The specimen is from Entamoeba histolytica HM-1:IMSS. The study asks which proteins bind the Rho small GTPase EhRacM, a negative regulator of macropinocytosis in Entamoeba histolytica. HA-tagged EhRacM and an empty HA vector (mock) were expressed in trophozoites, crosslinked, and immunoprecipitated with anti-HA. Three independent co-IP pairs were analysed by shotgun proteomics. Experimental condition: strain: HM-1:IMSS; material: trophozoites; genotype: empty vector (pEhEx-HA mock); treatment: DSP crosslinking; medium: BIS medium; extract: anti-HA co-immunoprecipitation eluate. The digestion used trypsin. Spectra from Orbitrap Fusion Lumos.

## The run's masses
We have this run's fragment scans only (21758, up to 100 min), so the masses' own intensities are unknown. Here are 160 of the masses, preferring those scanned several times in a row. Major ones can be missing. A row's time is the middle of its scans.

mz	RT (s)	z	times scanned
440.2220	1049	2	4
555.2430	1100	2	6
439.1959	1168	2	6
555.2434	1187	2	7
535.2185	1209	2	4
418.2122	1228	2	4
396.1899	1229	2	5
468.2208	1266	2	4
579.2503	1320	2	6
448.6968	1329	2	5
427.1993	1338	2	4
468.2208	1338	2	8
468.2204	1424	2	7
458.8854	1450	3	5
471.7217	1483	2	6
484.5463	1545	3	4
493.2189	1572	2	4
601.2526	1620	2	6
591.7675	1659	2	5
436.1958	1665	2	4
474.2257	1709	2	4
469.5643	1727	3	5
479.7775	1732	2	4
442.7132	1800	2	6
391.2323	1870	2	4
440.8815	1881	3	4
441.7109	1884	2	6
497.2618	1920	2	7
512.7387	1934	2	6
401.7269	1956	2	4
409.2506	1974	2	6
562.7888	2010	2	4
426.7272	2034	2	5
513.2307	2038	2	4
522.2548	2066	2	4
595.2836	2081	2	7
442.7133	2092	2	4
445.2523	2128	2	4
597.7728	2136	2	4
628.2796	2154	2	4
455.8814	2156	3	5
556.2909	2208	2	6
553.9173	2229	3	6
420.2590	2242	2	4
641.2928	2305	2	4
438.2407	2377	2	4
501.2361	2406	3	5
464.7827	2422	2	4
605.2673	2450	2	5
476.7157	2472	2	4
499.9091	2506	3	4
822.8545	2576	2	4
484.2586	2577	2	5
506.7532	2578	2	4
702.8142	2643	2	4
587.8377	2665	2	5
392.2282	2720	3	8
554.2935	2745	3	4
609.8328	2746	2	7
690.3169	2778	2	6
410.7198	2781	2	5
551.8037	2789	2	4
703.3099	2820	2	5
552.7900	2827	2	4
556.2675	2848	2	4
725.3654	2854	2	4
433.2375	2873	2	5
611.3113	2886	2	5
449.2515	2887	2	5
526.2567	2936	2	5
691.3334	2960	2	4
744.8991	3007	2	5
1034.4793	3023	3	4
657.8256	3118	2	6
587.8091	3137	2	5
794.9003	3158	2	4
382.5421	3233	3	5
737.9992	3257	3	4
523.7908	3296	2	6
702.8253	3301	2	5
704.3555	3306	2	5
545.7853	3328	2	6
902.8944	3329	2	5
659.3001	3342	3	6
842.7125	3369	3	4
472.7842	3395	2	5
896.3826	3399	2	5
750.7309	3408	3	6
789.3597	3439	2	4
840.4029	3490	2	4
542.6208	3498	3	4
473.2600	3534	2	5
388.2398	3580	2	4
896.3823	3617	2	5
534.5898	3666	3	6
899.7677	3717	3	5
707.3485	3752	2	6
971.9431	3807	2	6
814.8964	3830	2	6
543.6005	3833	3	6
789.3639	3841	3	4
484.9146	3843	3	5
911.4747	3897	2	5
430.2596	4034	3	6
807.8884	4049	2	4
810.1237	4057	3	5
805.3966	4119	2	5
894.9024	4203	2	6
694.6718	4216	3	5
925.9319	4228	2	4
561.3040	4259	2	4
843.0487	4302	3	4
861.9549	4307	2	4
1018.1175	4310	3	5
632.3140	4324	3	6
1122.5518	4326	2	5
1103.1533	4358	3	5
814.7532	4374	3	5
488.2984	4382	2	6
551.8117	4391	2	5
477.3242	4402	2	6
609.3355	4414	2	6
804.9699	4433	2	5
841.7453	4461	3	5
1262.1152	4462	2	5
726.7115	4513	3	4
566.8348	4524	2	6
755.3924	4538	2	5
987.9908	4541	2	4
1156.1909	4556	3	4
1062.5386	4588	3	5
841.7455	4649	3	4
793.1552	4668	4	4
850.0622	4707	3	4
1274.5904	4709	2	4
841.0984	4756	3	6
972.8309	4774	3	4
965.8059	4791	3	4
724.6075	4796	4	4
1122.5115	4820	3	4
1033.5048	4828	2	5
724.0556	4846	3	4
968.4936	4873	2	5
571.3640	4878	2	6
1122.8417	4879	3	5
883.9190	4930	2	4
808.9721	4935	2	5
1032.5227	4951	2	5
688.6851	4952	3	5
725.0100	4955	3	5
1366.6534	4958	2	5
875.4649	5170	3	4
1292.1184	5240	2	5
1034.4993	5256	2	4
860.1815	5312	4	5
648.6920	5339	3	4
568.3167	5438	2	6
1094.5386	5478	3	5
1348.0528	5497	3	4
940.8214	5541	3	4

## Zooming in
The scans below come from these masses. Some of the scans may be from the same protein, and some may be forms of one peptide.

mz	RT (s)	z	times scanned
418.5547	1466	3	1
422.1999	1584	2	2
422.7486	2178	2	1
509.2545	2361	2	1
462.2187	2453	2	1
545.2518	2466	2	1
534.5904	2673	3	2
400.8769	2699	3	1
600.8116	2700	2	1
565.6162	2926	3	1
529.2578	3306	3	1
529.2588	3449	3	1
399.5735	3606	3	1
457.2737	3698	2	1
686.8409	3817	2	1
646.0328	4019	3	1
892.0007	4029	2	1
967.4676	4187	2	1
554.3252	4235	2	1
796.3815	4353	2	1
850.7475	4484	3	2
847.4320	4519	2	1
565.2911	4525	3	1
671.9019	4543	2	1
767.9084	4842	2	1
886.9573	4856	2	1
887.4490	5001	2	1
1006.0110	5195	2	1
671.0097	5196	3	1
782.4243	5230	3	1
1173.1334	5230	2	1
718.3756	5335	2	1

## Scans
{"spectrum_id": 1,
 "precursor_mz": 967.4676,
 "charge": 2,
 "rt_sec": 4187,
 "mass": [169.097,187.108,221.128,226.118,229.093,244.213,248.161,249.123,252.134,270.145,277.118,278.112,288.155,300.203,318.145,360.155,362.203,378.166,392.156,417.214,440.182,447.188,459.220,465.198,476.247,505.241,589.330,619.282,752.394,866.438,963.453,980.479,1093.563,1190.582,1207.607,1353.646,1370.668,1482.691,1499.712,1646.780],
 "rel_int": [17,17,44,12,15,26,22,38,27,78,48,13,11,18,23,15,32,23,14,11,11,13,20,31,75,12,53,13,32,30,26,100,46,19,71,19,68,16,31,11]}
Fragment assignments: 248.161 = y2 | 362.203 = y3 | 476.247 = y4 | 589.330 = y5 | 752.394 = y6 | 866.438 = y7 | 980.479 = y8 | 1093.563 = y9 | 1207.607 = y10 | 1370.668 = y11 | 1499.712 = y12 | 1646.780 = y13 | 187.108 = b2 | 288.155 = b3 | 459.220 = y4-NH3 | 963.453 = y8-NH3 | 1190.582 = y10-NH3 | 1353.646 = y11-NH3 | 1482.691 = y12-NH3 | 169.097 = b2-H2O | 270.145 = b3-H2O | 417.214 = b4-H2O | 221.128 = internal-TF-CO | 229.093 = internal-NN | 249.123 = internal-TF | 277.118 = internal-FE | 278.112 = internal-YN | 360.155 = internal-TFE-H2O | 378.166 = internal-TFE | 392.156 = internal-NNY | 440.182 = internal-FEY | 465.198 = internal-STFE | 505.241 = internal-YNIN
Best hit: VSTFEYNINNYLNNTK [99%]
Source protein: UDP-glucose:glycoprotein glucosyltransferase, putative (EHI_015280, C4M0W6)

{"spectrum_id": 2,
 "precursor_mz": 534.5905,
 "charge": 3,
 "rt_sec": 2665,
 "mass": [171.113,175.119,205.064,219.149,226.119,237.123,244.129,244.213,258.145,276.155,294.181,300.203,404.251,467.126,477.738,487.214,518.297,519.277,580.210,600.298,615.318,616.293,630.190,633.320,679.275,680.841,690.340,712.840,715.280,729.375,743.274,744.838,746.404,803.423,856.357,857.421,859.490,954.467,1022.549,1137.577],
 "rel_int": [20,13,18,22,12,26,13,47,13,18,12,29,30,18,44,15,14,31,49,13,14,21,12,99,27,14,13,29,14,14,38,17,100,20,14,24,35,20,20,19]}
Fragment assignments: 276.155 = y2 | 404.251 = y3 | 519.277 = y4 | 633.320 = y5 | 746.404 = y6 | 859.490 = y7 | 1022.549 = y8 | 1137.577 = y9 | 744.838 = y12++ | 171.113 = b2 | 580.210 = b5 | 743.274 = b6 | 856.357 = b7 | 258.145 = y2-H2O | 616.293 = y5-NH3 | 729.375 = y6-NH3 | 712.840 = y12-CH4SO++ | 679.275 = b6-CH4SO | 715.280 = a6 | 205.064 = internal-GM(ox) | 244.129 = internal-DK | 467.126 = internal-GM(ox)M(ox)D | 487.214 = internal-NDKE
Best hit: IGM(ox)M(ox)DYLLNDKEK [99%]
Source protein: UDP-glucose:glycoprotein glucosyltransferase, putative (EHI_015280, C4M0W6)

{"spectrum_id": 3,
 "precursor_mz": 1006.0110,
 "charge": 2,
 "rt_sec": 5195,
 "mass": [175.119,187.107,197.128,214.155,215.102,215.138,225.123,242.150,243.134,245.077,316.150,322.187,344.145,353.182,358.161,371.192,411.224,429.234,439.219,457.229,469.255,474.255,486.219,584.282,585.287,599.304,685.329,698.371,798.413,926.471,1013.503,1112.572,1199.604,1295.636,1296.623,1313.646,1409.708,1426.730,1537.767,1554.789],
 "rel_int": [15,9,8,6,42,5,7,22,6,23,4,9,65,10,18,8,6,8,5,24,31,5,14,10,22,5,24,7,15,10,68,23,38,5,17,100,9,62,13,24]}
Fragment assignments: 175.119 = y1 | 322.187 = y2 | 469.255 = y3 | 584.282 = y4 | 685.329 = y5 | 798.413 = y6 | 926.471 = y7 | 1013.503 = y8 | 1112.572 = y9 | 1199.604 = y10 | 1313.646 = y11 | 1426.730 = y12 | 1554.789 = y13 | 215.102 = b2 | 344.145 = b3 | 457.229 = b4 | 585.287 = b5 | 698.371 = b6 | 1295.636 = y11-H2O | 1296.623 = y11-NH3 | 1537.767 = y13-NH3 | 439.219 = b4-H2O | 187.107 = a2 | 316.150 = a3 | 429.234 = a4 | 197.128 = internal-IT-H2O | 214.155 = internal-LQ-CO | 215.138 = internal-IT | 225.123 = internal-EL-H2O | 242.150 = internal-LQ | 243.134 = internal-EL | 245.077 = internal-DE | 353.182 = internal-ELQ-H2O | 358.161 = internal-DEL | 371.192 = internal-ELQ | 486.219 = internal-DELQ
Best hit: VDELQINSVSQITDFFR [99%]
Source protein: UDP-glucose:glycoprotein glucosyltransferase, putative (EHI_015280, C4M0W6)

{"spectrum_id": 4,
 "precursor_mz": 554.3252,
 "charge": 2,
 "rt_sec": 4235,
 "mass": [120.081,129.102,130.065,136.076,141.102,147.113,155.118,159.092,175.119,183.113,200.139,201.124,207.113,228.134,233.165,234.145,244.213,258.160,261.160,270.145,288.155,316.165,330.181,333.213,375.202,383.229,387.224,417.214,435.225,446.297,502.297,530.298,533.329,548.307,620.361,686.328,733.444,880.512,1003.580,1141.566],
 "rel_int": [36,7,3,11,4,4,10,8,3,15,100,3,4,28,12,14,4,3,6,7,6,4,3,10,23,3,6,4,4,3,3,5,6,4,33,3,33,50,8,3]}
Fragment assignments: 147.113 = y1 | 234.145 = y2 | 333.213 = y3 | 446.297 = y4 | 533.329 = y5 | 620.361 = y6 | 733.444 = y7 | 880.512 = y8 | 228.134 = b2 | 375.202 = b3 | 129.102 = y1-H2O | 258.160 = y5-H2O++ | 200.139 = a2 | 183.113 = internal-IS-H2O | 201.124 = internal-IS | 233.165 = internal-LF-CO | 261.160 = internal-LF | 270.145 = internal-ISS-H2O | 288.155 = internal-ISS | 387.224 = internal-SSLV | 435.225 = internal-FISS | 120.081 = Imm-F
Best hit: NLFISSLVSK [99%]
Source protein: UDP-glucose:glycoprotein glucosyltransferase, putative (EHI_015280, C4M0W6)

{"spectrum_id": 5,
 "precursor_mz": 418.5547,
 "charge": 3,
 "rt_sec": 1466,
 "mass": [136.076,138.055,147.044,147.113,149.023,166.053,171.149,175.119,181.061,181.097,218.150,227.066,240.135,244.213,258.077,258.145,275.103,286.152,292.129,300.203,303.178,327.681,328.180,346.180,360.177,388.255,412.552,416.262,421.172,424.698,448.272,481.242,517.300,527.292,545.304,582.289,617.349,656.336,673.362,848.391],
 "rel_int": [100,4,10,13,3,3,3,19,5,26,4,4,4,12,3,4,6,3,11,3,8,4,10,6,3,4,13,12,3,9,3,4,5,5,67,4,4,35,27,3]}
Fragment assignments: 147.113 = y1 | 388.255 = y3 | 517.300 = y4 | 327.681 = y5++ | 448.272 = y7++ | 258.145 = y2-NH3 | 227.066 = b2-H2O | 582.289 = b5-H2O | 360.177 = b6-H2O++ | 848.391 = b7-H2O | 424.698 = b7-H2O++ | 481.242 = b8-H2O++ | 412.552 = precursor-H2O+++
Best hit: EDNKLHELQK [99%]
Source protein: UDP-glucose:glycoprotein glucosyltransferase, putative (EHI_015280, C4M0W6)

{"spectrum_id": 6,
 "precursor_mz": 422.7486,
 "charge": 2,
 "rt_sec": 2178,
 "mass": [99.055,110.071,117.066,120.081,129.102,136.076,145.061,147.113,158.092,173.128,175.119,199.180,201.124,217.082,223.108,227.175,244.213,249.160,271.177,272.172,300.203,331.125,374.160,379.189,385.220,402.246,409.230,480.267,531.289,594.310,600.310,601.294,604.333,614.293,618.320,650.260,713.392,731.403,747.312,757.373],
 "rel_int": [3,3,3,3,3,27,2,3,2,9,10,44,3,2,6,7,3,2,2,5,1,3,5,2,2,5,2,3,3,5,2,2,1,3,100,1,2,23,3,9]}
Fragment assignments: 175.119 = y1 | 402.246 = y3 | 531.289 = y4 | 618.320 = y5 | 731.403 = y6 | 227.175 = b2 | 158.092 = y1-NH3 | 271.177 = y2-NH3 | 385.220 = y3-NH3 | 600.310 = y5-H2O | 601.294 = y5-NH3 | 713.392 = y6-H2O | 199.180 = a2 | 173.128 = internal-IS-CO | 201.124 = internal-IS | 217.082 = internal-SE | 331.125 = internal-SEN
Best hit: IISENLR [99%]
Source protein: UDP-glucose:glycoprotein glucosyltransferase, putative (EHI_015280, C4M0W6)
Another precursor seems to contribute: GSYSIYNAHPR, charge 3, m/z 422.21; its peaks: 145.061 = b2 | 272.172 = y2 | 409.230 = y3 | 480.267 = y4 | 594.310 = y5 | 757.373 = y6

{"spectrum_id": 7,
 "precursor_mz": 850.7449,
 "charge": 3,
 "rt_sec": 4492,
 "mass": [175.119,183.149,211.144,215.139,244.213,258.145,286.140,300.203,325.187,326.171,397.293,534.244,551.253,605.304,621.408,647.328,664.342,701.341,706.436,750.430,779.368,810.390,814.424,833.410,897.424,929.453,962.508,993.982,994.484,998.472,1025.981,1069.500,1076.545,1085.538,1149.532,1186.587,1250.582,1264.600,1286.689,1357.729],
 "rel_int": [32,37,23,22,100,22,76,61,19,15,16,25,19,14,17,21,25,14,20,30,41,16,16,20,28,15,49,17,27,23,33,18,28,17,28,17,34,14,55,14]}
Fragment assignments: 175.119 = y1 | 701.341 = y5 | 814.424 = y6 | 929.453 = y7 | 1149.532 = y9 | 1250.582 = y10 | 1025.981 = y17++ | 286.140 = b3 | 750.430 = y6-CH4SO | 1085.538 = y9-CH4SO | 1186.587 = y10-CH4SO | 993.982 = y17-CH4SO++ | 258.145 = a3 | 326.171 = internal-PLD | 994.484 = y17-CH4SO++ M+1
Best hit: DGIITPLDTM(ox)NLTGYDIEIM(ox)HR [90%]
Source protein: UDP-glucose:glycoprotein glucosyltransferase, putative (EHI_015280, C4M0W6)

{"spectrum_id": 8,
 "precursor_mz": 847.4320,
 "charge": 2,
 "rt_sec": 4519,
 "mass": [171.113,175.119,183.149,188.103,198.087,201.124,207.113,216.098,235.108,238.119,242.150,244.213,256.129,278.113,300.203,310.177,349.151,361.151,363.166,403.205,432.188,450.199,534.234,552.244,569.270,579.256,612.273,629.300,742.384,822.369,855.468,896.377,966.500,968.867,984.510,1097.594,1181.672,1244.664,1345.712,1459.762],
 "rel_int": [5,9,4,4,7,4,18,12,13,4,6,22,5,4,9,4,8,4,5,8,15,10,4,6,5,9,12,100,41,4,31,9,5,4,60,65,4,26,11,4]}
Fragment assignments: 175.119 = y1 | 403.205 = y3 | 629.300 = y5 | 742.384 = y6 | 855.468 = y7 | 984.510 = y8 | 1097.594 = y9 | 1244.664 = y10 | 1345.712 = y11 | 1459.762 = y12 | 235.108 = b2 | 349.151 = b3 | 450.199 = b4 | 612.273 = y5-NH3 | 966.500 = y8-H2O | 432.188 = b4-H2O | 579.256 = b5-H2O | 822.369 = b7-NH3 | 207.113 = a2 | 188.103 = internal-NT-CO | 198.087 = internal-NT-H2O | 216.098 = internal-NT | 278.113 = internal-YN | 363.166 = internal-NTF
Best hit: AYNTFIELLPENNR [99%]
Source protein: UDP-glucose:glycoprotein glucosyltransferase, putative (EHI_015280, C4M0W6)

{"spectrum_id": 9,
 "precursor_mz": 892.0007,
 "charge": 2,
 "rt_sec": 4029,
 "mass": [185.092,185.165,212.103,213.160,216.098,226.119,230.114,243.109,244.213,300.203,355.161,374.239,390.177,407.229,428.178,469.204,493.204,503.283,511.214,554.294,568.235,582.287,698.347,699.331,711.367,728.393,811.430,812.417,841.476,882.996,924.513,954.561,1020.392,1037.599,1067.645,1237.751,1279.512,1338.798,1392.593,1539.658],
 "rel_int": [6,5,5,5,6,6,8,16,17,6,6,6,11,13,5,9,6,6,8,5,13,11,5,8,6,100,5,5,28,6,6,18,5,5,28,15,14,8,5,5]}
Fragment assignments: 374.239 = y3 | 503.283 = y4 | 728.393 = y6 | 841.476 = y7 | 954.561 = y8 | 1067.645 = y9 | 1237.751 = y11 | 1338.798 = y12 | 230.114 = b2 | 711.367 = y6-NH3 | 212.103 = b2-H2O | 428.178 = b4-NH3 | 698.347 = b7-H2O | 699.331 = b7-NH3 | 811.430 = b8-H2O | 812.417 = b8-NH3 | 924.513 = b9-H2O | 1037.599 = b10-H2O | 882.996 = precursor-H2O++ | 216.098 = internal-TN | 226.119 = internal-PQ | 355.161 = internal-PQE | 469.204 = internal-PQEN | 582.287 = internal-PQENI
Best hit: QTNTTGILIIPQENIK [99%]
Source protein: UDP-glucose:glycoprotein glucosyltransferase, putative (EHI_015280, C4M0W6)

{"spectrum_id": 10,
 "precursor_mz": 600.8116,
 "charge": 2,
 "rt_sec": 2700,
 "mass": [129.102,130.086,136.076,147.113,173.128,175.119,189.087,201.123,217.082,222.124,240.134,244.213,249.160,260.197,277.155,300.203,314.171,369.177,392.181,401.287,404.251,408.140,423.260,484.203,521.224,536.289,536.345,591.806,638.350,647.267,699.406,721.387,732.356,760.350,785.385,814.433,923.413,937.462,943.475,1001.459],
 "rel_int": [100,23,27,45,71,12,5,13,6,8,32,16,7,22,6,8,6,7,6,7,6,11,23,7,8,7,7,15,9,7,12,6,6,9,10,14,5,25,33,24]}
Fragment assignments: 147.113 = y1 | 260.197 = y2 | 423.260 = y3 | 536.345 = y4 | 699.406 = y5 | 814.433 = y6 | 943.475 = y7 | 536.289 = y8++ | 129.102 = y1-H2O | 130.086 = y1-NH3 | 240.134 = b2-H2O | 369.177 = b3-H2O | 484.203 = b4-H2O | 647.267 = b5-H2O | 760.350 = b6-H2O | 923.413 = b7-H2O | 591.806 = precursor-H2O++ | 249.160 = internal-YI-CO | 277.155 = internal-YI | 392.181 = internal-DYI | 408.140 = internal-EDY | 521.224 = internal-EDYI | 136.076 = Imm-Y
Best hit: EKEDYIYLK [99%]
Source protein: UDP-glucose:glycoprotein glucosyltransferase, putative (EHI_015280, C4M0W6)
Another precursor seems to contribute: SISEM(ox)SFGTVK, charge 2, m/z 601.29; its peaks: 201.123 = b2 | 404.251 = y4 | 638.350 = y6 | 785.385 = y7 | 1001.459 = y9

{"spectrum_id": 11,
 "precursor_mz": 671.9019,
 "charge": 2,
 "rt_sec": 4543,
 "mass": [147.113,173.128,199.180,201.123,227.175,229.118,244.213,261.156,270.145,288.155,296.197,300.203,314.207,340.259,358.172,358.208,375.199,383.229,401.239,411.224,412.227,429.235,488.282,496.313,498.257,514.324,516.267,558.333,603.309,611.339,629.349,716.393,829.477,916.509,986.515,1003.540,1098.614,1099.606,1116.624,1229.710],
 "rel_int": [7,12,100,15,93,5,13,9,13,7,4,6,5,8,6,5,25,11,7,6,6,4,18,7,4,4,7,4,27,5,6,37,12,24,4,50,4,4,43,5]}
Fragment assignments: 147.113 = y1 | 261.156 = y2 | 375.199 = y3 | 488.282 = y4 | 603.309 = y5 | 716.393 = y6 | 829.477 = y7 | 916.509 = y8 | 1003.540 = y9 | 1116.624 = y10 | 1229.710 = y11 | 227.175 = b2 | 340.259 = b3 | 514.324 = b5 | 358.172 = y3-NH3 | 986.515 = y9-NH3 | 1098.614 = y10-H2O | 1099.606 = y10-NH3 | 496.313 = b5-H2O | 199.180 = a2 | 173.128 = internal-LS-CO | 201.123 = internal-LS | 229.118 = internal-ID | 270.145 = internal-LSS-H2O | 288.155 = internal-LSS | 296.197 = internal-LLS-H2O | 314.207 = internal-LLS | 401.239 = internal-LLSS | 429.235 = internal-SIID
Best hit: ILLSSIIDINNK [99%]
Source protein: UDP-glucose:glycoprotein glucosyltransferase, putative (EHI_015280, C4M0W6)

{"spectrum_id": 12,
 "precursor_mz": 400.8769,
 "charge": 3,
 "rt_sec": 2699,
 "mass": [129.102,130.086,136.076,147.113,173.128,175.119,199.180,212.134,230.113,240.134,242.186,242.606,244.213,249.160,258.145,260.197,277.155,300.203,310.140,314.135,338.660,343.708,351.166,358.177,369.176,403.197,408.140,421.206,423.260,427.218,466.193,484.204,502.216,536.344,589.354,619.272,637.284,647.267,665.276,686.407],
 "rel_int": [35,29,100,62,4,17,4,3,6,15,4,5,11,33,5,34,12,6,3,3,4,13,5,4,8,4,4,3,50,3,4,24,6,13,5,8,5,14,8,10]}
Same neutral mass as scan 10, at another charge and at about the same time. Recurring here: scan 10's y1, y2, y3 and y4.
Fragment assignments: 147.113 = y1 | 260.197 = y2 | 423.260 = y3 | 212.134 = y3++ | 536.344 = y4 | 258.145 = b2 | 502.216 = b4 | 665.276 = b5 | 129.102 = y1-H2O | 130.086 = y1-NH3 | 242.186 = y2-H2O | 240.134 = b2-H2O | 369.176 = b3-H2O | 484.204 = b4-H2O | 242.606 = b4-H2O++ | 647.267 = b5-H2O | 637.284 = a5 | 249.160 = internal-YI-CO | 277.155 = internal-YI | 408.140 = internal-EDY | 136.076 = Imm-Y
Best hit: EKEDYIYLK [99%]
Source protein: UDP-glucose:glycoprotein glucosyltransferase, putative (EHI_015280, C4M0W6)

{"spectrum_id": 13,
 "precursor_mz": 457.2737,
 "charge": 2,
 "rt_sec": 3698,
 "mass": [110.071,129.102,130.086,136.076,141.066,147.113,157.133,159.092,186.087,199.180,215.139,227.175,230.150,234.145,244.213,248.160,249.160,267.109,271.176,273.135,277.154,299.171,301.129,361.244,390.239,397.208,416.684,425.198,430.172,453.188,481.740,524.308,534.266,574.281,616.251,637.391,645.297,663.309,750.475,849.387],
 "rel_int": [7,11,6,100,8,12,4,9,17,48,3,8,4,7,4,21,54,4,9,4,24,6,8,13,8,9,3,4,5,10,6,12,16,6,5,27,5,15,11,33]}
Fragment assignments: 147.113 = y1 | 248.160 = y2 | 361.244 = y3 | 524.308 = y4 | 637.391 = y5 | 750.475 = y6 | 277.154 = b2 | 390.239 = b3 | 129.102 = y1-H2O | 130.086 = y1-NH3 | 230.150 = y2-H2O | 249.160 = a2 | 199.180 = internal-LL-CO | 215.139 = internal-LT | 227.175 = internal-LL | 136.076 = Imm-Y
Best hit: YLLYLTK [99%]
Source protein: UDP-glucose:glycoprotein glucosyltransferase, putative (EHI_015280, C4M0W6)

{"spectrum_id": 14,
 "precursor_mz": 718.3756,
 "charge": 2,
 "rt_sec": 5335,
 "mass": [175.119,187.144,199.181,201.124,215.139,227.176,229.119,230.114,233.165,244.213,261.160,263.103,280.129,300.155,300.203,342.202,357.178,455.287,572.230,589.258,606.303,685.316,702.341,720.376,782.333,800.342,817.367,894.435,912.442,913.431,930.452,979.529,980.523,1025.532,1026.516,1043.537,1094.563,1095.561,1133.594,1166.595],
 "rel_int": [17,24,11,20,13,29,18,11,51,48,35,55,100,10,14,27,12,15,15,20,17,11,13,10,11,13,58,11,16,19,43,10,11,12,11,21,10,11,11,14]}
Fragment assignments: 280.129 = y2 | 589.258 = b6 | 702.341 = b7 | 817.367 = b8 | 930.452 = b9 | 1043.537 = b10 | 263.103 = y2-NH3 | 572.230 = b6-NH3 | 685.316 = b7-NH3 | 800.342 = b8-NH3 | 912.442 = b9-H2O | 913.431 = b9-NH3 | 1025.532 = b10-H2O | 1026.516 = b10-NH3 | 199.181 = internal-IL-CO | 201.124 = internal-LD-CO | 227.176 = internal-IL | 229.119 = internal-LD | 230.114 = internal-TQ | 233.165 = internal-LF-CO | 261.160 = internal-LF | 300.155 = internal-ALD | 342.202 = internal-LDI | 455.287 = internal-LDIL
Best hit: SSTQNALDILLFN [99%]
Source protein: NECAP PHear domain-containing protein (EHI_024670, C4M0K9)

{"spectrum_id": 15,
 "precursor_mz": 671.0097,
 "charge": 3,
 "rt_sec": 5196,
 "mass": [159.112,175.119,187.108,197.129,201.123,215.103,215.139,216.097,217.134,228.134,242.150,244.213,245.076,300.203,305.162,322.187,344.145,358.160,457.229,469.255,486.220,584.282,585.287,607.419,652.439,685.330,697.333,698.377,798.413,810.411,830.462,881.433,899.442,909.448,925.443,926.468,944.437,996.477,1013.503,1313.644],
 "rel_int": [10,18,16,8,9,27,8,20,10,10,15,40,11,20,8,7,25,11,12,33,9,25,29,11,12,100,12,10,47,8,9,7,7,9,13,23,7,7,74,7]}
Same neutral mass as scan 3, at another charge and at about the same time. The peaks in common include that scan's y2, y3, y4, y5, y6, y7, y8 and y11.
Fragment assignments: 175.119 = y1 | 322.187 = y2 | 469.255 = y3 | 584.282 = y4 | 685.330 = y5 | 798.413 = y6 | 926.468 = y7 | 1013.503 = y8 | 1313.644 = y11 | 215.103 = b2 | 344.145 = b3 | 457.229 = b4 | 585.287 = b5 | 698.377 = b6 | 899.442 = b8 | 305.162 = y2-NH3 | 909.448 = y7-NH3 | 996.477 = y8-NH3 | 881.433 = b8-H2O | 187.108 = a2 | 197.129 = internal-IT-H2O | 215.139 = internal-IT | 216.097 = internal-SQ | 228.134 = internal-IN | 242.150 = internal-LQ | 245.076 = internal-DE | 358.160 = internal-DEL | 486.220 = internal-DELQ
Best hit: VDELQINSVSQITDFFR [99%]
Source protein: UDP-glucose:glycoprotein glucosyltransferase, putative (EHI_015280, C4M0W6)

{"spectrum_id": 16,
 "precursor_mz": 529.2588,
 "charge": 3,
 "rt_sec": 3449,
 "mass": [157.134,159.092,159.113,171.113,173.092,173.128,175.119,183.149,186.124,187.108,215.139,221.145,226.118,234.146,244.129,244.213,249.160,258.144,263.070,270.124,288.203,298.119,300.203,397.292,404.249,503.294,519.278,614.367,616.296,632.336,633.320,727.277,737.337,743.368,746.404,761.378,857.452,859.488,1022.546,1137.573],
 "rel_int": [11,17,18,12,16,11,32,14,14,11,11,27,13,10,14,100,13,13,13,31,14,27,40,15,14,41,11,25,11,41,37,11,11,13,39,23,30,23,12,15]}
Against scan 2, the neutral mass is about 16.00 Da lighter. The peaks in common include scan 2's b2, y3, y4, y5, y6, y7, y8 and y9. Moved by the same mass: that scan's b6 to 727.277.
Fragment assignments: 404.249 = y3 | 519.278 = y4 | 633.320 = y5 | 746.404 = y6 | 859.488 = y7 | 1022.546 = y8 | 1137.573 = y9 | 171.113 = b2 | 727.277 = b6 | 258.144 = y2-H2O | 616.296 = y5-NH3
Best hit: IGMM(ox)DYLLNDKEK [55%]; IGM(ox)MDYLLNDKEK [40%]
The peaks do not settle the modification site.
Source protein: UDP-glucose:glycoprotein glucosyltransferase, putative (EHI_015280, C4M0W6)

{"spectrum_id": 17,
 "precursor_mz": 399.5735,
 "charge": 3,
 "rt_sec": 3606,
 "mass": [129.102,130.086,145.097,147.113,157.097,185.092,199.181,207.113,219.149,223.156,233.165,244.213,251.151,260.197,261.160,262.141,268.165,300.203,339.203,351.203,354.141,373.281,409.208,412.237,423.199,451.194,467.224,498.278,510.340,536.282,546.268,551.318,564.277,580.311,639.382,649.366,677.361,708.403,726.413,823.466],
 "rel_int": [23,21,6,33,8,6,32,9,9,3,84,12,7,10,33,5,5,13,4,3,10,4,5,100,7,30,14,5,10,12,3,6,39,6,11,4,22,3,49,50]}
Fragment assignments: 147.113 = y1 | 260.197 = y2 | 373.281 = y3 | 510.340 = y4 | 639.382 = y5 | 726.413 = y6 | 823.466 = y7 | 412.237 = y7++ | 261.160 = b2 | 129.102 = y1-H2O | 130.086 = y1-NH3 | 708.403 = y6-H2O | 233.165 = a2 | 157.097 = internal-PS-CO | 185.092 = internal-PS | 223.156 = internal-HI-CO | 251.151 = internal-HI | 354.141 = internal-SEH | 451.194 = internal-PSEH | 467.224 = internal-SEHI | 564.277 = internal-PSEHI | 677.361 = internal-PSEHII
Best hit: FLIPSEHIIK [99%]
Source protein: UDP-glucose:glycoprotein glucosyltransferase, putative (EHI_015280, C4M0W6)

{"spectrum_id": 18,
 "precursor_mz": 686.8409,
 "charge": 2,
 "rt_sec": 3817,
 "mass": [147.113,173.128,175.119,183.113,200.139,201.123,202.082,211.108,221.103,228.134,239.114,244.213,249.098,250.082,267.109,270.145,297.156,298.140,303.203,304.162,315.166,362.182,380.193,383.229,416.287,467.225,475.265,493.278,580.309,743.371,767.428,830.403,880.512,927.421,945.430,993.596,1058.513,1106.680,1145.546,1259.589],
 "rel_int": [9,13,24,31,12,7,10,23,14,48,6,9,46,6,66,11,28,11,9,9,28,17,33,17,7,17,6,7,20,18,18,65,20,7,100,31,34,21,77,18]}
Fragment assignments: 175.119 = y1 | 304.162 = y2 | 467.225 = y3 | 580.309 = y4 | 743.371 = y5 | 830.403 = y6 | 945.430 = y7 | 1058.513 = y8 | 1145.546 = y9 | 1259.589 = y10 | 228.134 = b2 | 315.166 = b3 | 927.421 = y7-H2O | 211.108 = b2-NH3 | 297.156 = b3-H2O | 298.140 = b3-NH3 | 200.139 = a2 | 173.128 = internal-SL-CO | 183.113 = internal-SL-H2O | 201.123 = internal-SL | 202.082 = internal-NS
Best hit: LNSLDSYLYER [99%]
Source protein: UDP-glucose:glycoprotein glucosyltransferase, putative (EHI_015280, C4M0W6)
Another precursor seems to contribute: EHILLSYTLGVK, charge 2, m/z 686.90; its peaks: 147.113 = y1 | 267.109 = b2 | 303.203 = y3 | 380.193 = b3 | 416.287 = y4 | 493.278 = b4 | 767.428 = y7 | 880.512 = y8 | 993.596 = y9 | 1106.680 = y10

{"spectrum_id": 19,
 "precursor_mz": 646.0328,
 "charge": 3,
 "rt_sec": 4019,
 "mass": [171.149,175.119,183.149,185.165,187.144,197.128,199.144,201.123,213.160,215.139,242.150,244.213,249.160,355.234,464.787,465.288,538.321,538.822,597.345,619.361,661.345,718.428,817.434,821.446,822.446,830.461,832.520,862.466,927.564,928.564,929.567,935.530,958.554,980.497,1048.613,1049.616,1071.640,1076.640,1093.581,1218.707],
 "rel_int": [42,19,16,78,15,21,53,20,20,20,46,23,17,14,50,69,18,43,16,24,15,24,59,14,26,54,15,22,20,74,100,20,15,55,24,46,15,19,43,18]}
Fragment assignments: 830.461 = y8 | 958.554 = y9 | 1071.640 = y10 | 1218.707 = y11 | 862.466 = y16++ | 213.160 = b2 | 185.165 = a2
Best hit: VISSM(ox)ALFLKPSLSEGIK [90%]
Source protein: UDP-glucose:glycoprotein glucosyltransferase, putative (EHI_015280, C4M0W6)

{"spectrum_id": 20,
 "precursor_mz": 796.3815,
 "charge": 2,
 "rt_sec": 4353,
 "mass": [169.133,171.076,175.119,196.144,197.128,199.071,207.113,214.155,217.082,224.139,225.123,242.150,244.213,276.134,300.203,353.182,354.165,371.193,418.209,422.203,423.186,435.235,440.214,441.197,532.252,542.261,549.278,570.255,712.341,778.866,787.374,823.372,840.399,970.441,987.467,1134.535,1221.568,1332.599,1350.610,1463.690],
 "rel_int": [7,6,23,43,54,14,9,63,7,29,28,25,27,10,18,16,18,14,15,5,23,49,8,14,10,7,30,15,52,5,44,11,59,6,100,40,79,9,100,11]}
Fragment assignments: 175.119 = y1 | 435.235 = y3 | 549.278 = y4 | 712.341 = y5 | 840.399 = y6 | 987.467 = y7 | 1134.535 = y8 | 1221.568 = y9 | 1350.610 = y10 | 1463.690 = y11 | 242.150 = b2 | 371.193 = b3 | 418.209 = y3-NH3 | 532.252 = y4-NH3 | 823.372 = y6-NH3 | 970.441 = y7-NH3 | 1332.599 = y10-H2O | 224.139 = b2-H2O | 225.123 = b2-NH3 | 353.182 = b3-H2O | 354.165 = b3-NH3 | 440.214 = b4-H2O | 441.197 = b4-NH3 | 214.155 = a2 | 787.374 = precursor-H2O++ | 199.071 = internal-ES-H2O | 217.082 = internal-ES | 276.134 = internal-FQ
Best hit: QLESFFQYNPYR [99%]
Source protein: UDP-glucose:glycoprotein glucosyltransferase, putative (EHI_015280, C4M0W6)

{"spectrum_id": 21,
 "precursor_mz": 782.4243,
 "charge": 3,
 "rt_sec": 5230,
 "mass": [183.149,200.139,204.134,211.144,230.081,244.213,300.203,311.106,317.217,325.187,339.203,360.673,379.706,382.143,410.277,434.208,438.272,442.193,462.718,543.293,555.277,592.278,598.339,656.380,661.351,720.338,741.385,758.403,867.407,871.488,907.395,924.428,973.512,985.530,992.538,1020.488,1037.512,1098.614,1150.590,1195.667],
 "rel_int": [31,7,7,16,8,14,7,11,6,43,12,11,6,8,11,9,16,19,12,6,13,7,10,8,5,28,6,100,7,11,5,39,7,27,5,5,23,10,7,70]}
Fragment assignments: 204.134 = y2 | 317.217 = y3 | 661.351 = y6 | 758.403 = y7 | 379.706 = y7++ | 871.488 = y8 | 985.530 = y9 | 1098.614 = y10 | 1195.667 = y11 | 598.339 = y11++ | 311.106 = b2 | 382.143 = b3 | 592.278 = b5 | 720.338 = b6 | 867.407 = b7 | 924.428 = b8 | 1037.512 = b9 | 1150.590 = b10 | 907.395 = b8-NH3 | 973.512 = b9-CH4SO | 1020.488 = b9-NH3 | 183.149 = internal-PL-CO | 211.144 = internal-PL | 325.187 = internal-PIN | 339.203 = internal-PLQ | 438.272 = internal-IPIN | 442.193 = internal-PTNE | 543.293 = internal-PLQFG | 555.277 = internal-PTNEI | 656.380 = internal-PLQFGI
Best hit: YM(ox)APLQFGIIPINIPTNEIGK [99%]
Source protein: UDP-glucose:glycoprotein glucosyltransferase, putative (EHI_015280, C4M0W6)

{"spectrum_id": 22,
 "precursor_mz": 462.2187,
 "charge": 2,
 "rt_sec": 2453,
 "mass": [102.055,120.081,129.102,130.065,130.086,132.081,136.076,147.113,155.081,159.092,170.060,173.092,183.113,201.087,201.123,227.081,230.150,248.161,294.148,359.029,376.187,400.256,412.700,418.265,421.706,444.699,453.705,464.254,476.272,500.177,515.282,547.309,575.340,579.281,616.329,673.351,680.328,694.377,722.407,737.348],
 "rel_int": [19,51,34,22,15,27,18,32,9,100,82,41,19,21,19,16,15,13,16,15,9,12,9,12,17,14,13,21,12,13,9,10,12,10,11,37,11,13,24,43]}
Fragment assignments: 147.113 = y1 | 294.148 = y2 | 464.254 = y4 | 579.281 = y5 | 680.328 = y6 | 737.348 = y7 | 129.102 = y1-H2O | 130.086 = y1-NH3 | 230.150 = y2-CH4SO | 400.256 = y4-CH4SO | 515.282 = y5-CH4SO | 616.329 = y6-CH4SO | 673.351 = y7-CH4SO | 453.705 = precursor-NH3++ | 159.092 = Imm-W
Best hit: WGTDGLM(ox)K [99%]
Source protein: UDP-glucose:glycoprotein glucosyltransferase, putative (EHI_015280, C4M0W6)

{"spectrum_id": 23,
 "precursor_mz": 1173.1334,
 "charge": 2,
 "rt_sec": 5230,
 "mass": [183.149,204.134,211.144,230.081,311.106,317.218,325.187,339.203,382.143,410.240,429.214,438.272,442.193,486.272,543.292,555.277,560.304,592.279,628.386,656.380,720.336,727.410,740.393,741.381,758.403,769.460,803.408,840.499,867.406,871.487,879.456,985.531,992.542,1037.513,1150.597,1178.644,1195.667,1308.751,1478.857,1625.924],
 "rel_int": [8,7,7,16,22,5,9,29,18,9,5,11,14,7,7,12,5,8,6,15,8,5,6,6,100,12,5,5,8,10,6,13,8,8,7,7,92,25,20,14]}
The same neutral mass as scan 21, in a different charge state and at about the same time. The peaks in common include that scan's b9, b10, y2, y3, y7, y8, y9 and y11.
Fragment assignments: 204.134 = y2 | 317.218 = y3 | 560.304 = y5 | 758.403 = y7 | 871.487 = y8 | 985.531 = y9 | 1195.667 = y11 | 1308.751 = y12 | 1478.857 = y14 | 1625.924 = y15 | 311.106 = b2 | 382.143 = b3 | 592.279 = b5 | 720.336 = b6 | 867.406 = b7 | 1037.513 = b9 | 1150.597 = b10 | 740.393 = y7-H2O | 741.381 = y7-NH3 | 1178.644 = y11-NH3 | 803.408 = b7-CH4SO | 183.149 = internal-PL-CO | 211.144 = internal-PL | 325.187 = internal-PIN | 339.203 = internal-PLQ | 410.240 = internal-APLQ | 429.214 = internal-M(ox)APL | 438.272 = internal-IPIN | 442.193 = internal-PTNE | 486.272 = internal-PLQF | 543.292 = internal-PLQFG | 555.277 = internal-PTNEI | 656.380 = internal-PLQFGI
Best hit: YM(ox)APLQFGIIPINIPTNEIGK [99%]
Source protein: UDP-glucose:glycoprotein glucosyltransferase, putative (EHI_015280, C4M0W6)

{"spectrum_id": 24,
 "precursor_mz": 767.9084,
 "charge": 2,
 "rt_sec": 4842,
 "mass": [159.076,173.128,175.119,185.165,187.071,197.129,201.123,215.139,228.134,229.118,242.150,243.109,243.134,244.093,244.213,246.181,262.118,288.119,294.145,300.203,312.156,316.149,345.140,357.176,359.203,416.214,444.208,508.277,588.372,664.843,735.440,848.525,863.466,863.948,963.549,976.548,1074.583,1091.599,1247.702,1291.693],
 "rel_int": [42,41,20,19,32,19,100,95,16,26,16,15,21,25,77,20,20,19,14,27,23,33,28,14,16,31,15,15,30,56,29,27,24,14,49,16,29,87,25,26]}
Fragment assignments: 246.181 = y2 | 588.372 = y5 | 735.440 = y6 | 848.525 = y7 | 963.549 = y8 | 1091.599 = y9 | 1247.702 = y11 | 159.076 = b2 | 288.119 = b3 | 345.140 = b4 | 444.208 = b5 | 1074.583 = y9-NH3 | 416.214 = a5 | 244.093 = internal-GEG | 357.176 = internal-QDL
Best hit: TGEGVQDLFTQLVK [99%]
Source protein: Rab B GTPase (EHI_181240, A0A8U0WNX9)

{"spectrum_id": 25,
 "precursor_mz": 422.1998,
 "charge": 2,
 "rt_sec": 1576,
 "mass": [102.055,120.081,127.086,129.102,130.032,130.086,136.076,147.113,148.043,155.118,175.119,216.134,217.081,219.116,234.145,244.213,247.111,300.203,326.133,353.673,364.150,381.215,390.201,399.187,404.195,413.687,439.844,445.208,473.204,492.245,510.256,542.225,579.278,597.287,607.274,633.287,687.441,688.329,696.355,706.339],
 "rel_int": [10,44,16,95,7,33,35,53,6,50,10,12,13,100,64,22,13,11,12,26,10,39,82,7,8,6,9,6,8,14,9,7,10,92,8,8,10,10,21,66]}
Fragment assignments: 147.113 = y1 | 234.145 = y2 | 381.215 = y3 | 510.256 = y4 | 597.287 = y5 | 696.355 = y6 | 247.111 = b2 | 129.102 = y1-H2O | 130.086 = y1-NH3 | 216.134 = y2-H2O | 492.245 = y4-H2O | 579.278 = y5-H2O | 399.187 = b4-CH4SO | 633.287 = b6-CH4SO | 219.116 = a2 | 390.201 = precursor-CH4SO++ | 413.687 = precursor-NH3++ | 217.081 = internal-SE | 364.150 = internal-SEF | 102.055 = Imm-E | 120.081 = Imm-F
Best hit: M(ox)VSEFSK [99%]
Source protein: UDP-glucose:glycoprotein glucosyltransferase, putative (EHI_015280, C4M0W6)

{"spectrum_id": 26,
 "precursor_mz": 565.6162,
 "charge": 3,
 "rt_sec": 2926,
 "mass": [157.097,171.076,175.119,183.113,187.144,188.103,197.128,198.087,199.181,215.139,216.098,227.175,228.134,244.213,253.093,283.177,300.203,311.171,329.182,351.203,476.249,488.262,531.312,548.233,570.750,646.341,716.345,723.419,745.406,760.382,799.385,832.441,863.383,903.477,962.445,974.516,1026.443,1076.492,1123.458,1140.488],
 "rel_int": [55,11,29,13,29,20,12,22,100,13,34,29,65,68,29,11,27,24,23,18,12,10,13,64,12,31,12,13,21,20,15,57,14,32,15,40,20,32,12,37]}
Fragment assignments: 351.203 = y3 | 488.262 = y4 | 716.345 = y6 | 863.383 = y7 | 1026.443 = y8 | 1140.488 = y9 | 570.750 = y9++ | 227.175 = b2 | 799.385 = y7-CH4SO | 962.445 = y8-CH4SO | 1076.492 = y9-CH4SO | 1123.458 = y9-NH3 | 199.181 = a2 | 311.171 = internal-LNT-H2O | 329.182 = internal-LNT
Best hit: ILNTINYM(ox)NNHGFK [99%]
Source protein: UDP-glucose:glycoprotein glucosyltransferase, putative (EHI_015280, C4M0W6)
Another precursor seems to contribute: GVAASVDAELAK, charge 2, m/z 565.81; its peaks: 157.097 = b2 | 228.134 = b3 | 531.312 = y5 | 646.341 = y6 | 745.406 = y7 | 832.441 = y8 | 903.477 = y9 | 974.516 = y10

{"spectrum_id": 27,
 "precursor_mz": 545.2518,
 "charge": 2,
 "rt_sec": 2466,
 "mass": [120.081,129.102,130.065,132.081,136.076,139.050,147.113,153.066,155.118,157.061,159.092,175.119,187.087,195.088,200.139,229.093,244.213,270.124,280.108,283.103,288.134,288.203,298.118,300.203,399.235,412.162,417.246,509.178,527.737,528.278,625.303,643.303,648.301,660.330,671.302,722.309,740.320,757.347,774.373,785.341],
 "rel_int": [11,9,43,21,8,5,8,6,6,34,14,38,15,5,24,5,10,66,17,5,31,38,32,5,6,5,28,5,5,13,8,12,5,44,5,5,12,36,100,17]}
Fragment assignments: 175.119 = y1 | 288.203 = y2 | 417.246 = y3 | 660.330 = y5 | 774.373 = y6 | 399.235 = y3-H2O | 528.278 = y4-H2O | 643.303 = y5-NH3 | 757.347 = y6-NH3 | 298.118 = b2-H2O | 412.162 = b3-H2O | 288.134 = a2 | 229.093 = internal-NN | 159.092 = Imm-W
Best hit: EWNNEELR [99%]
Source protein: UDP-glucose:glycoprotein glucosyltransferase, putative (EHI_015280, C4M0W6)

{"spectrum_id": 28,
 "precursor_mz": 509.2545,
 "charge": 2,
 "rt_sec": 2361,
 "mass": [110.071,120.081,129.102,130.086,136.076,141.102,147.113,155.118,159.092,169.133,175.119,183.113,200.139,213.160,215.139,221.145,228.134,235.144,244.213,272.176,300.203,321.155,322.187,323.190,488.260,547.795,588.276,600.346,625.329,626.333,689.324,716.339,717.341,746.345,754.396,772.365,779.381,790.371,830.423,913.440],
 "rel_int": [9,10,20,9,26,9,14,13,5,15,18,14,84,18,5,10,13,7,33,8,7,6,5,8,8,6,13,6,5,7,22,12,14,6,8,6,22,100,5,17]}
Fragment assignments: 175.119 = y1 | 588.276 = y4 | 689.324 = y5 | 790.371 = y6 | 228.134 = b2 | 321.155 = y2-NH3 | 772.365 = y6-H2O | 200.139 = a2 | 215.139 = internal-IT | 136.076 = Imm-Y
Best hit: NITTSYYR [99%]
Source protein: Rab B GTPase (EHI_181240, A0A8U0WNX9)

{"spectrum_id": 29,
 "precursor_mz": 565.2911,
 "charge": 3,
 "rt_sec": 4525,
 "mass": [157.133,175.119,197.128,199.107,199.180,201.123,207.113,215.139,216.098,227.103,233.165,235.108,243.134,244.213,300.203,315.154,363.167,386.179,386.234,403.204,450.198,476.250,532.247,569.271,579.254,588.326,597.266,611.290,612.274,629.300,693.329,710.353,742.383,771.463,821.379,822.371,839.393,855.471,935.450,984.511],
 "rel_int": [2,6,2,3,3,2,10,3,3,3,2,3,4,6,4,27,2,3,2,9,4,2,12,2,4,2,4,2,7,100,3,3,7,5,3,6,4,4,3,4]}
The same neutral mass as scan 8, at another charge and at about the same time. Recurring here: scan 8's b2, b4, y1, y3, y5, y6, y7 and y8.
Fragment assignments: 175.119 = y1 | 403.204 = y3 | 532.247 = y4 | 629.300 = y5 | 315.154 = y5++ | 742.383 = y6 | 855.471 = y7 | 984.511 = y8 | 235.108 = b2 | 450.198 = b4 | 597.266 = b5 | 710.353 = b6 | 839.393 = b7 | 386.179 = y3-NH3 | 611.290 = y5-H2O | 612.274 = y5-NH3 | 579.254 = b5-H2O | 693.329 = b6-NH3 | 821.379 = b7-H2O | 822.371 = b7-NH3 | 935.450 = b8-NH3 | 207.113 = a2 | 569.271 = a5 | 199.107 = internal-PE-CO | 215.139 = internal-IE-CO | 216.098 = internal-NT | 227.103 = internal-PE | 243.134 = internal-IE | 363.167 = internal-NTF | 476.250 = internal-NTFI
Best hit: AYNTFIELLPENNR [99%]
Source protein: UDP-glucose:glycoprotein glucosyltransferase, putative (EHI_015280, C4M0W6)

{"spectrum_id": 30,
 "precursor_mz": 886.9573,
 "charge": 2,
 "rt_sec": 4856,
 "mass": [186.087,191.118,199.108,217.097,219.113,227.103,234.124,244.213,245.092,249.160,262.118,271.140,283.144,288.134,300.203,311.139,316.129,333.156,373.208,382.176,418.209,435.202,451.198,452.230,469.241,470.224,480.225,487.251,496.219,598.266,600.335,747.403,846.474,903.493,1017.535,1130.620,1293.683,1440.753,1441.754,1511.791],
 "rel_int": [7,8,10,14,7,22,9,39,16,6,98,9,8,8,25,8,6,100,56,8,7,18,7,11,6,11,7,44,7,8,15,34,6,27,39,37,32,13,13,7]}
Fragment assignments: 373.208 = y3 | 487.251 = y4 | 600.335 = y5 | 747.403 = y6 | 846.474 = y7 | 903.493 = y8 | 1017.535 = y9 | 1130.620 = y10 | 1293.683 = y11 | 1440.753 = y12 | 1511.791 = y13 | 262.118 = b2 | 333.156 = b3 | 480.225 = b4 | 469.241 = y4-H2O | 470.224 = y4-NH3 | 245.092 = b2-NH3 | 316.129 = b3-NH3 | 234.124 = a2 | 452.230 = a4 | 186.087 = internal-NA | 191.118 = internal-AF-CO | 199.108 = internal-PE-CO | 219.113 = internal-AF | 227.103 = internal-PE | 271.140 = internal-NGV | 283.144 = internal-FY-CO | 311.139 = internal-FY | 382.176 = internal-AFY | 418.209 = internal-NGVF | 496.219 = internal-NAFY | 1441.754 = y12 M+1
Best hit: FNAFYLNGVFINPEK [99%]
Source protein: UDP-glucose:glycoprotein glucosyltransferase, putative (EHI_015280, C4M0W6)

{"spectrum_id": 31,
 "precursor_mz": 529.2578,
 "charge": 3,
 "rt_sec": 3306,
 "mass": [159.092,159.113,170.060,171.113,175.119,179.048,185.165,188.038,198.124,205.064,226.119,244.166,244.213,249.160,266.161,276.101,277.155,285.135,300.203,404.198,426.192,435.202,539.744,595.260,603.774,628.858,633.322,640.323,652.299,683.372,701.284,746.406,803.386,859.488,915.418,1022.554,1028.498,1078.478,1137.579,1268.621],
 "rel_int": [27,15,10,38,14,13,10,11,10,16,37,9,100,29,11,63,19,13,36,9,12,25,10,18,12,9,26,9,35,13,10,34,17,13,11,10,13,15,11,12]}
Relative to scan 2, this peptide measures about 16.00 Da lighter. Shared peaks include that scan's b2, y5, y6, y7, y8 and y9.
Fragment assignments: 633.322 = y5 | 746.406 = y6 | 859.488 = y7 | 1022.554 = y8 | 1137.579 = y9 | 1268.621 = y10 | 171.113 = b2
Best hit: IGM(ox)MDYLLNDKEK [80%]; IGMM(ox)DYLLNDKEK [20%]
The peaks do not settle the modification site.
Source protein: UDP-glucose:glycoprotein glucosyltransferase, putative (EHI_015280, C4M0W6)

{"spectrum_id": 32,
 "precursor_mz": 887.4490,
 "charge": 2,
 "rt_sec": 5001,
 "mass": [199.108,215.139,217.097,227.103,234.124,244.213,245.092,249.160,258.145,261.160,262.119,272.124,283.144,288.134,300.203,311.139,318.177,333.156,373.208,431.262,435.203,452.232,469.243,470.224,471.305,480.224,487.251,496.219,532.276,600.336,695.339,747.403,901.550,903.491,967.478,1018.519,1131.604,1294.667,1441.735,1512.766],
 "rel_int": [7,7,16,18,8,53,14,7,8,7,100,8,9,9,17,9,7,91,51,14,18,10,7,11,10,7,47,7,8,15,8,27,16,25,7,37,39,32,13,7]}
Relative to scan 30, the neutral mass is about 0.98 Da heavier. Recurring here: that scan's b2, b3, b4, y3, y4, y5, y6 and y8. Shifted by that mass: that scan's y9 to 1018.519, y10 to 1131.604, y11 to 1294.667, y12 to 1441.735, y13 to 1512.766.
Fragment assignments: 373.208 = y3 | 487.251 = y4 | 600.336 = y5 | 747.403 = y6 | 903.491 = y8 | 1018.519 = y9 | 1131.604 = y10 | 1294.667 = y11 | 1441.735 = y12 | 1512.766 = y13 | 262.119 = b2 | 333.156 = b3 | 480.224 = b4 | 258.145 = y2-H2O | 469.243 = y4-H2O | 470.224 = y4-NH3 | 245.092 = b2-NH3 | 234.124 = a2 | 452.232 = a4 | 199.108 = internal-PE-CO | 227.103 = internal-PE | 261.160 = internal-FI | 272.124 = internal-N(deam)GV | 283.144 = internal-FY-CO | 311.139 = internal-FY | 496.219 = internal-NAFY
Best hit: FNAFYLN(deam)GVFINPEK [99%]
Source protein: UDP-glucose:glycoprotein glucosyltransferase, putative (EHI_015280, C4M0W6)

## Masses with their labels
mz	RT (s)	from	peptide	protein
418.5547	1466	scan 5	EDNKLHELQK	UDP-glucose:glycoprotein glucosyltransferase, putative (C4M0W6)
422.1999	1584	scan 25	M(ox)VSEFSK	UDP-glucose:glycoprotein glucosyltransferase, putative (C4M0W6)
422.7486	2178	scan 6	IISENLR	UDP-glucose:glycoprotein glucosyltransferase, putative (C4M0W6)
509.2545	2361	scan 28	NITTSYYR	Rab B GTPase (A0A8U0WNX9)
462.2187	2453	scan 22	WGTDGLM(ox)K	UDP-glucose:glycoprotein glucosyltransferase, putative (C4M0W6)
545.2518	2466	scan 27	EWNNEELR	UDP-glucose:glycoprotein glucosyltransferase, putative (C4M0W6)
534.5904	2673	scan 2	IGM(ox)M(ox)DYLLNDKEK	UDP-glucose:glycoprotein glucosyltransferase, putative (C4M0W6)
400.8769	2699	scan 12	EKEDYIYLK	UDP-glucose:glycoprotein glucosyltransferase, putative (C4M0W6)
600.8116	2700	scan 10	EKEDYIYLK	UDP-glucose:glycoprotein glucosyltransferase, putative (C4M0W6)
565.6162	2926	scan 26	ILNTINYM(ox)NNHGFK	UDP-glucose:glycoprotein glucosyltransferase, putative (C4M0W6)
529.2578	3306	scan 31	IGM(ox)MDYLLNDKEK (site uncertain)	UDP-glucose:glycoprotein glucosyltransferase, putative (C4M0W6)
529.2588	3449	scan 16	IGMM(ox)DYLLNDKEK (site uncertain)	UDP-glucose:glycoprotein glucosyltransferase, putative (C4M0W6)
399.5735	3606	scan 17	FLIPSEHIIK	UDP-glucose:glycoprotein glucosyltransferase, putative (C4M0W6)
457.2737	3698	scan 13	YLLYLTK	UDP-glucose:glycoprotein glucosyltransferase, putative (C4M0W6)
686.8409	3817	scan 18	LNSLDSYLYER	UDP-glucose:glycoprotein glucosyltransferase, putative (C4M0W6)
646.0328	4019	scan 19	VISSM(ox)ALFLKPSLSEGIK	UDP-glucose:glycoprotein glucosyltransferase, putative (C4M0W6)
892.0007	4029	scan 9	QTNTTGILIIPQENIK	UDP-glucose:glycoprotein glucosyltransferase, putative (C4M0W6)
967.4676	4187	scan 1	VSTFEYNINNYLNNTK	UDP-glucose:glycoprotein glucosyltransferase, putative (C4M0W6)
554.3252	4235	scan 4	NLFISSLVSK	UDP-glucose:glycoprotein glucosyltransferase, putative (C4M0W6)
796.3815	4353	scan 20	QLESFFQYNPYR	UDP-glucose:glycoprotein glucosyltransferase, putative (C4M0W6)
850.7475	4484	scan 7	DGIITPLDTM(ox)NLTGYDIEIM(ox)HR	UDP-glucose:glycoprotein glucosyltransferase, putative (C4M0W6)
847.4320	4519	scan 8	AYNTFIELLPENNR	UDP-glucose:glycoprotein glucosyltransferase, putative (C4M0W6)
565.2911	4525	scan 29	AYNTFIELLPENNR	UDP-glucose:glycoprotein glucosyltransferase, putative (C4M0W6)
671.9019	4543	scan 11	ILLSSIIDINNK	UDP-glucose:glycoprotein glucosyltransferase, putative (C4M0W6)
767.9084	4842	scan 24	TGEGVQDLFTQLVK	Rab B GTPase (A0A8U0WNX9)
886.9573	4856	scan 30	FNAFYLNGVFINPEK	UDP-glucose:glycoprotein glucosyltransferase, putative (C4M0W6)
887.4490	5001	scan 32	FNAFYLN(deam)GVFINPEK	UDP-glucose:glycoprotein glucosyltransferase, putative (C4M0W6)
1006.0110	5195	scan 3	VDELQINSVSQITDFFR	UDP-glucose:glycoprotein glucosyltransferase, putative (C4M0W6)
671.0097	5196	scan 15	VDELQINSVSQITDFFR	UDP-glucose:glycoprotein glucosyltransferase, putative (C4M0W6)
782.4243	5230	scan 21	YM(ox)APLQFGIIPINIPTNEIGK	UDP-glucose:glycoprotein glucosyltransferase, putative (C4M0W6)
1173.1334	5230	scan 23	YM(ox)APLQFGIIPINIPTNEIGK	UDP-glucose:glycoprotein glucosyltransferase, putative (C4M0W6)
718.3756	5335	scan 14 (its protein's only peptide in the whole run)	SSTQNALDILLFN	NECAP PHear domain-containing protein (C4M0K9) (rests on one peptide)

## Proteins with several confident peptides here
- Scans 1, 2, 3, 4, 5, 6, 7, 8, 9, 10, 11, 12, 13, 15, 16, 17, 18, 19, 20, 21, 22, 23, 25, 26, 27, 29, 30, 31 and 32: 22 peptides of UDP-glucose:glycoprotein glucosyltransferase, putative (EHI_015280, C4M0W6). These scans cover residues 65-78, 129-151, 165-204, 215-244, 274-280, 311-320, 326-335, 343-363, 367-378, 416-456, 461-477 and 484-535 of its 1281 residues.
- Scans 24 and 28: 2 peptides of Rab B GTPase (EHI_181240, A0A8U0WNX9). These scans cover residues 70-77 and 148-161 of its 192 residues.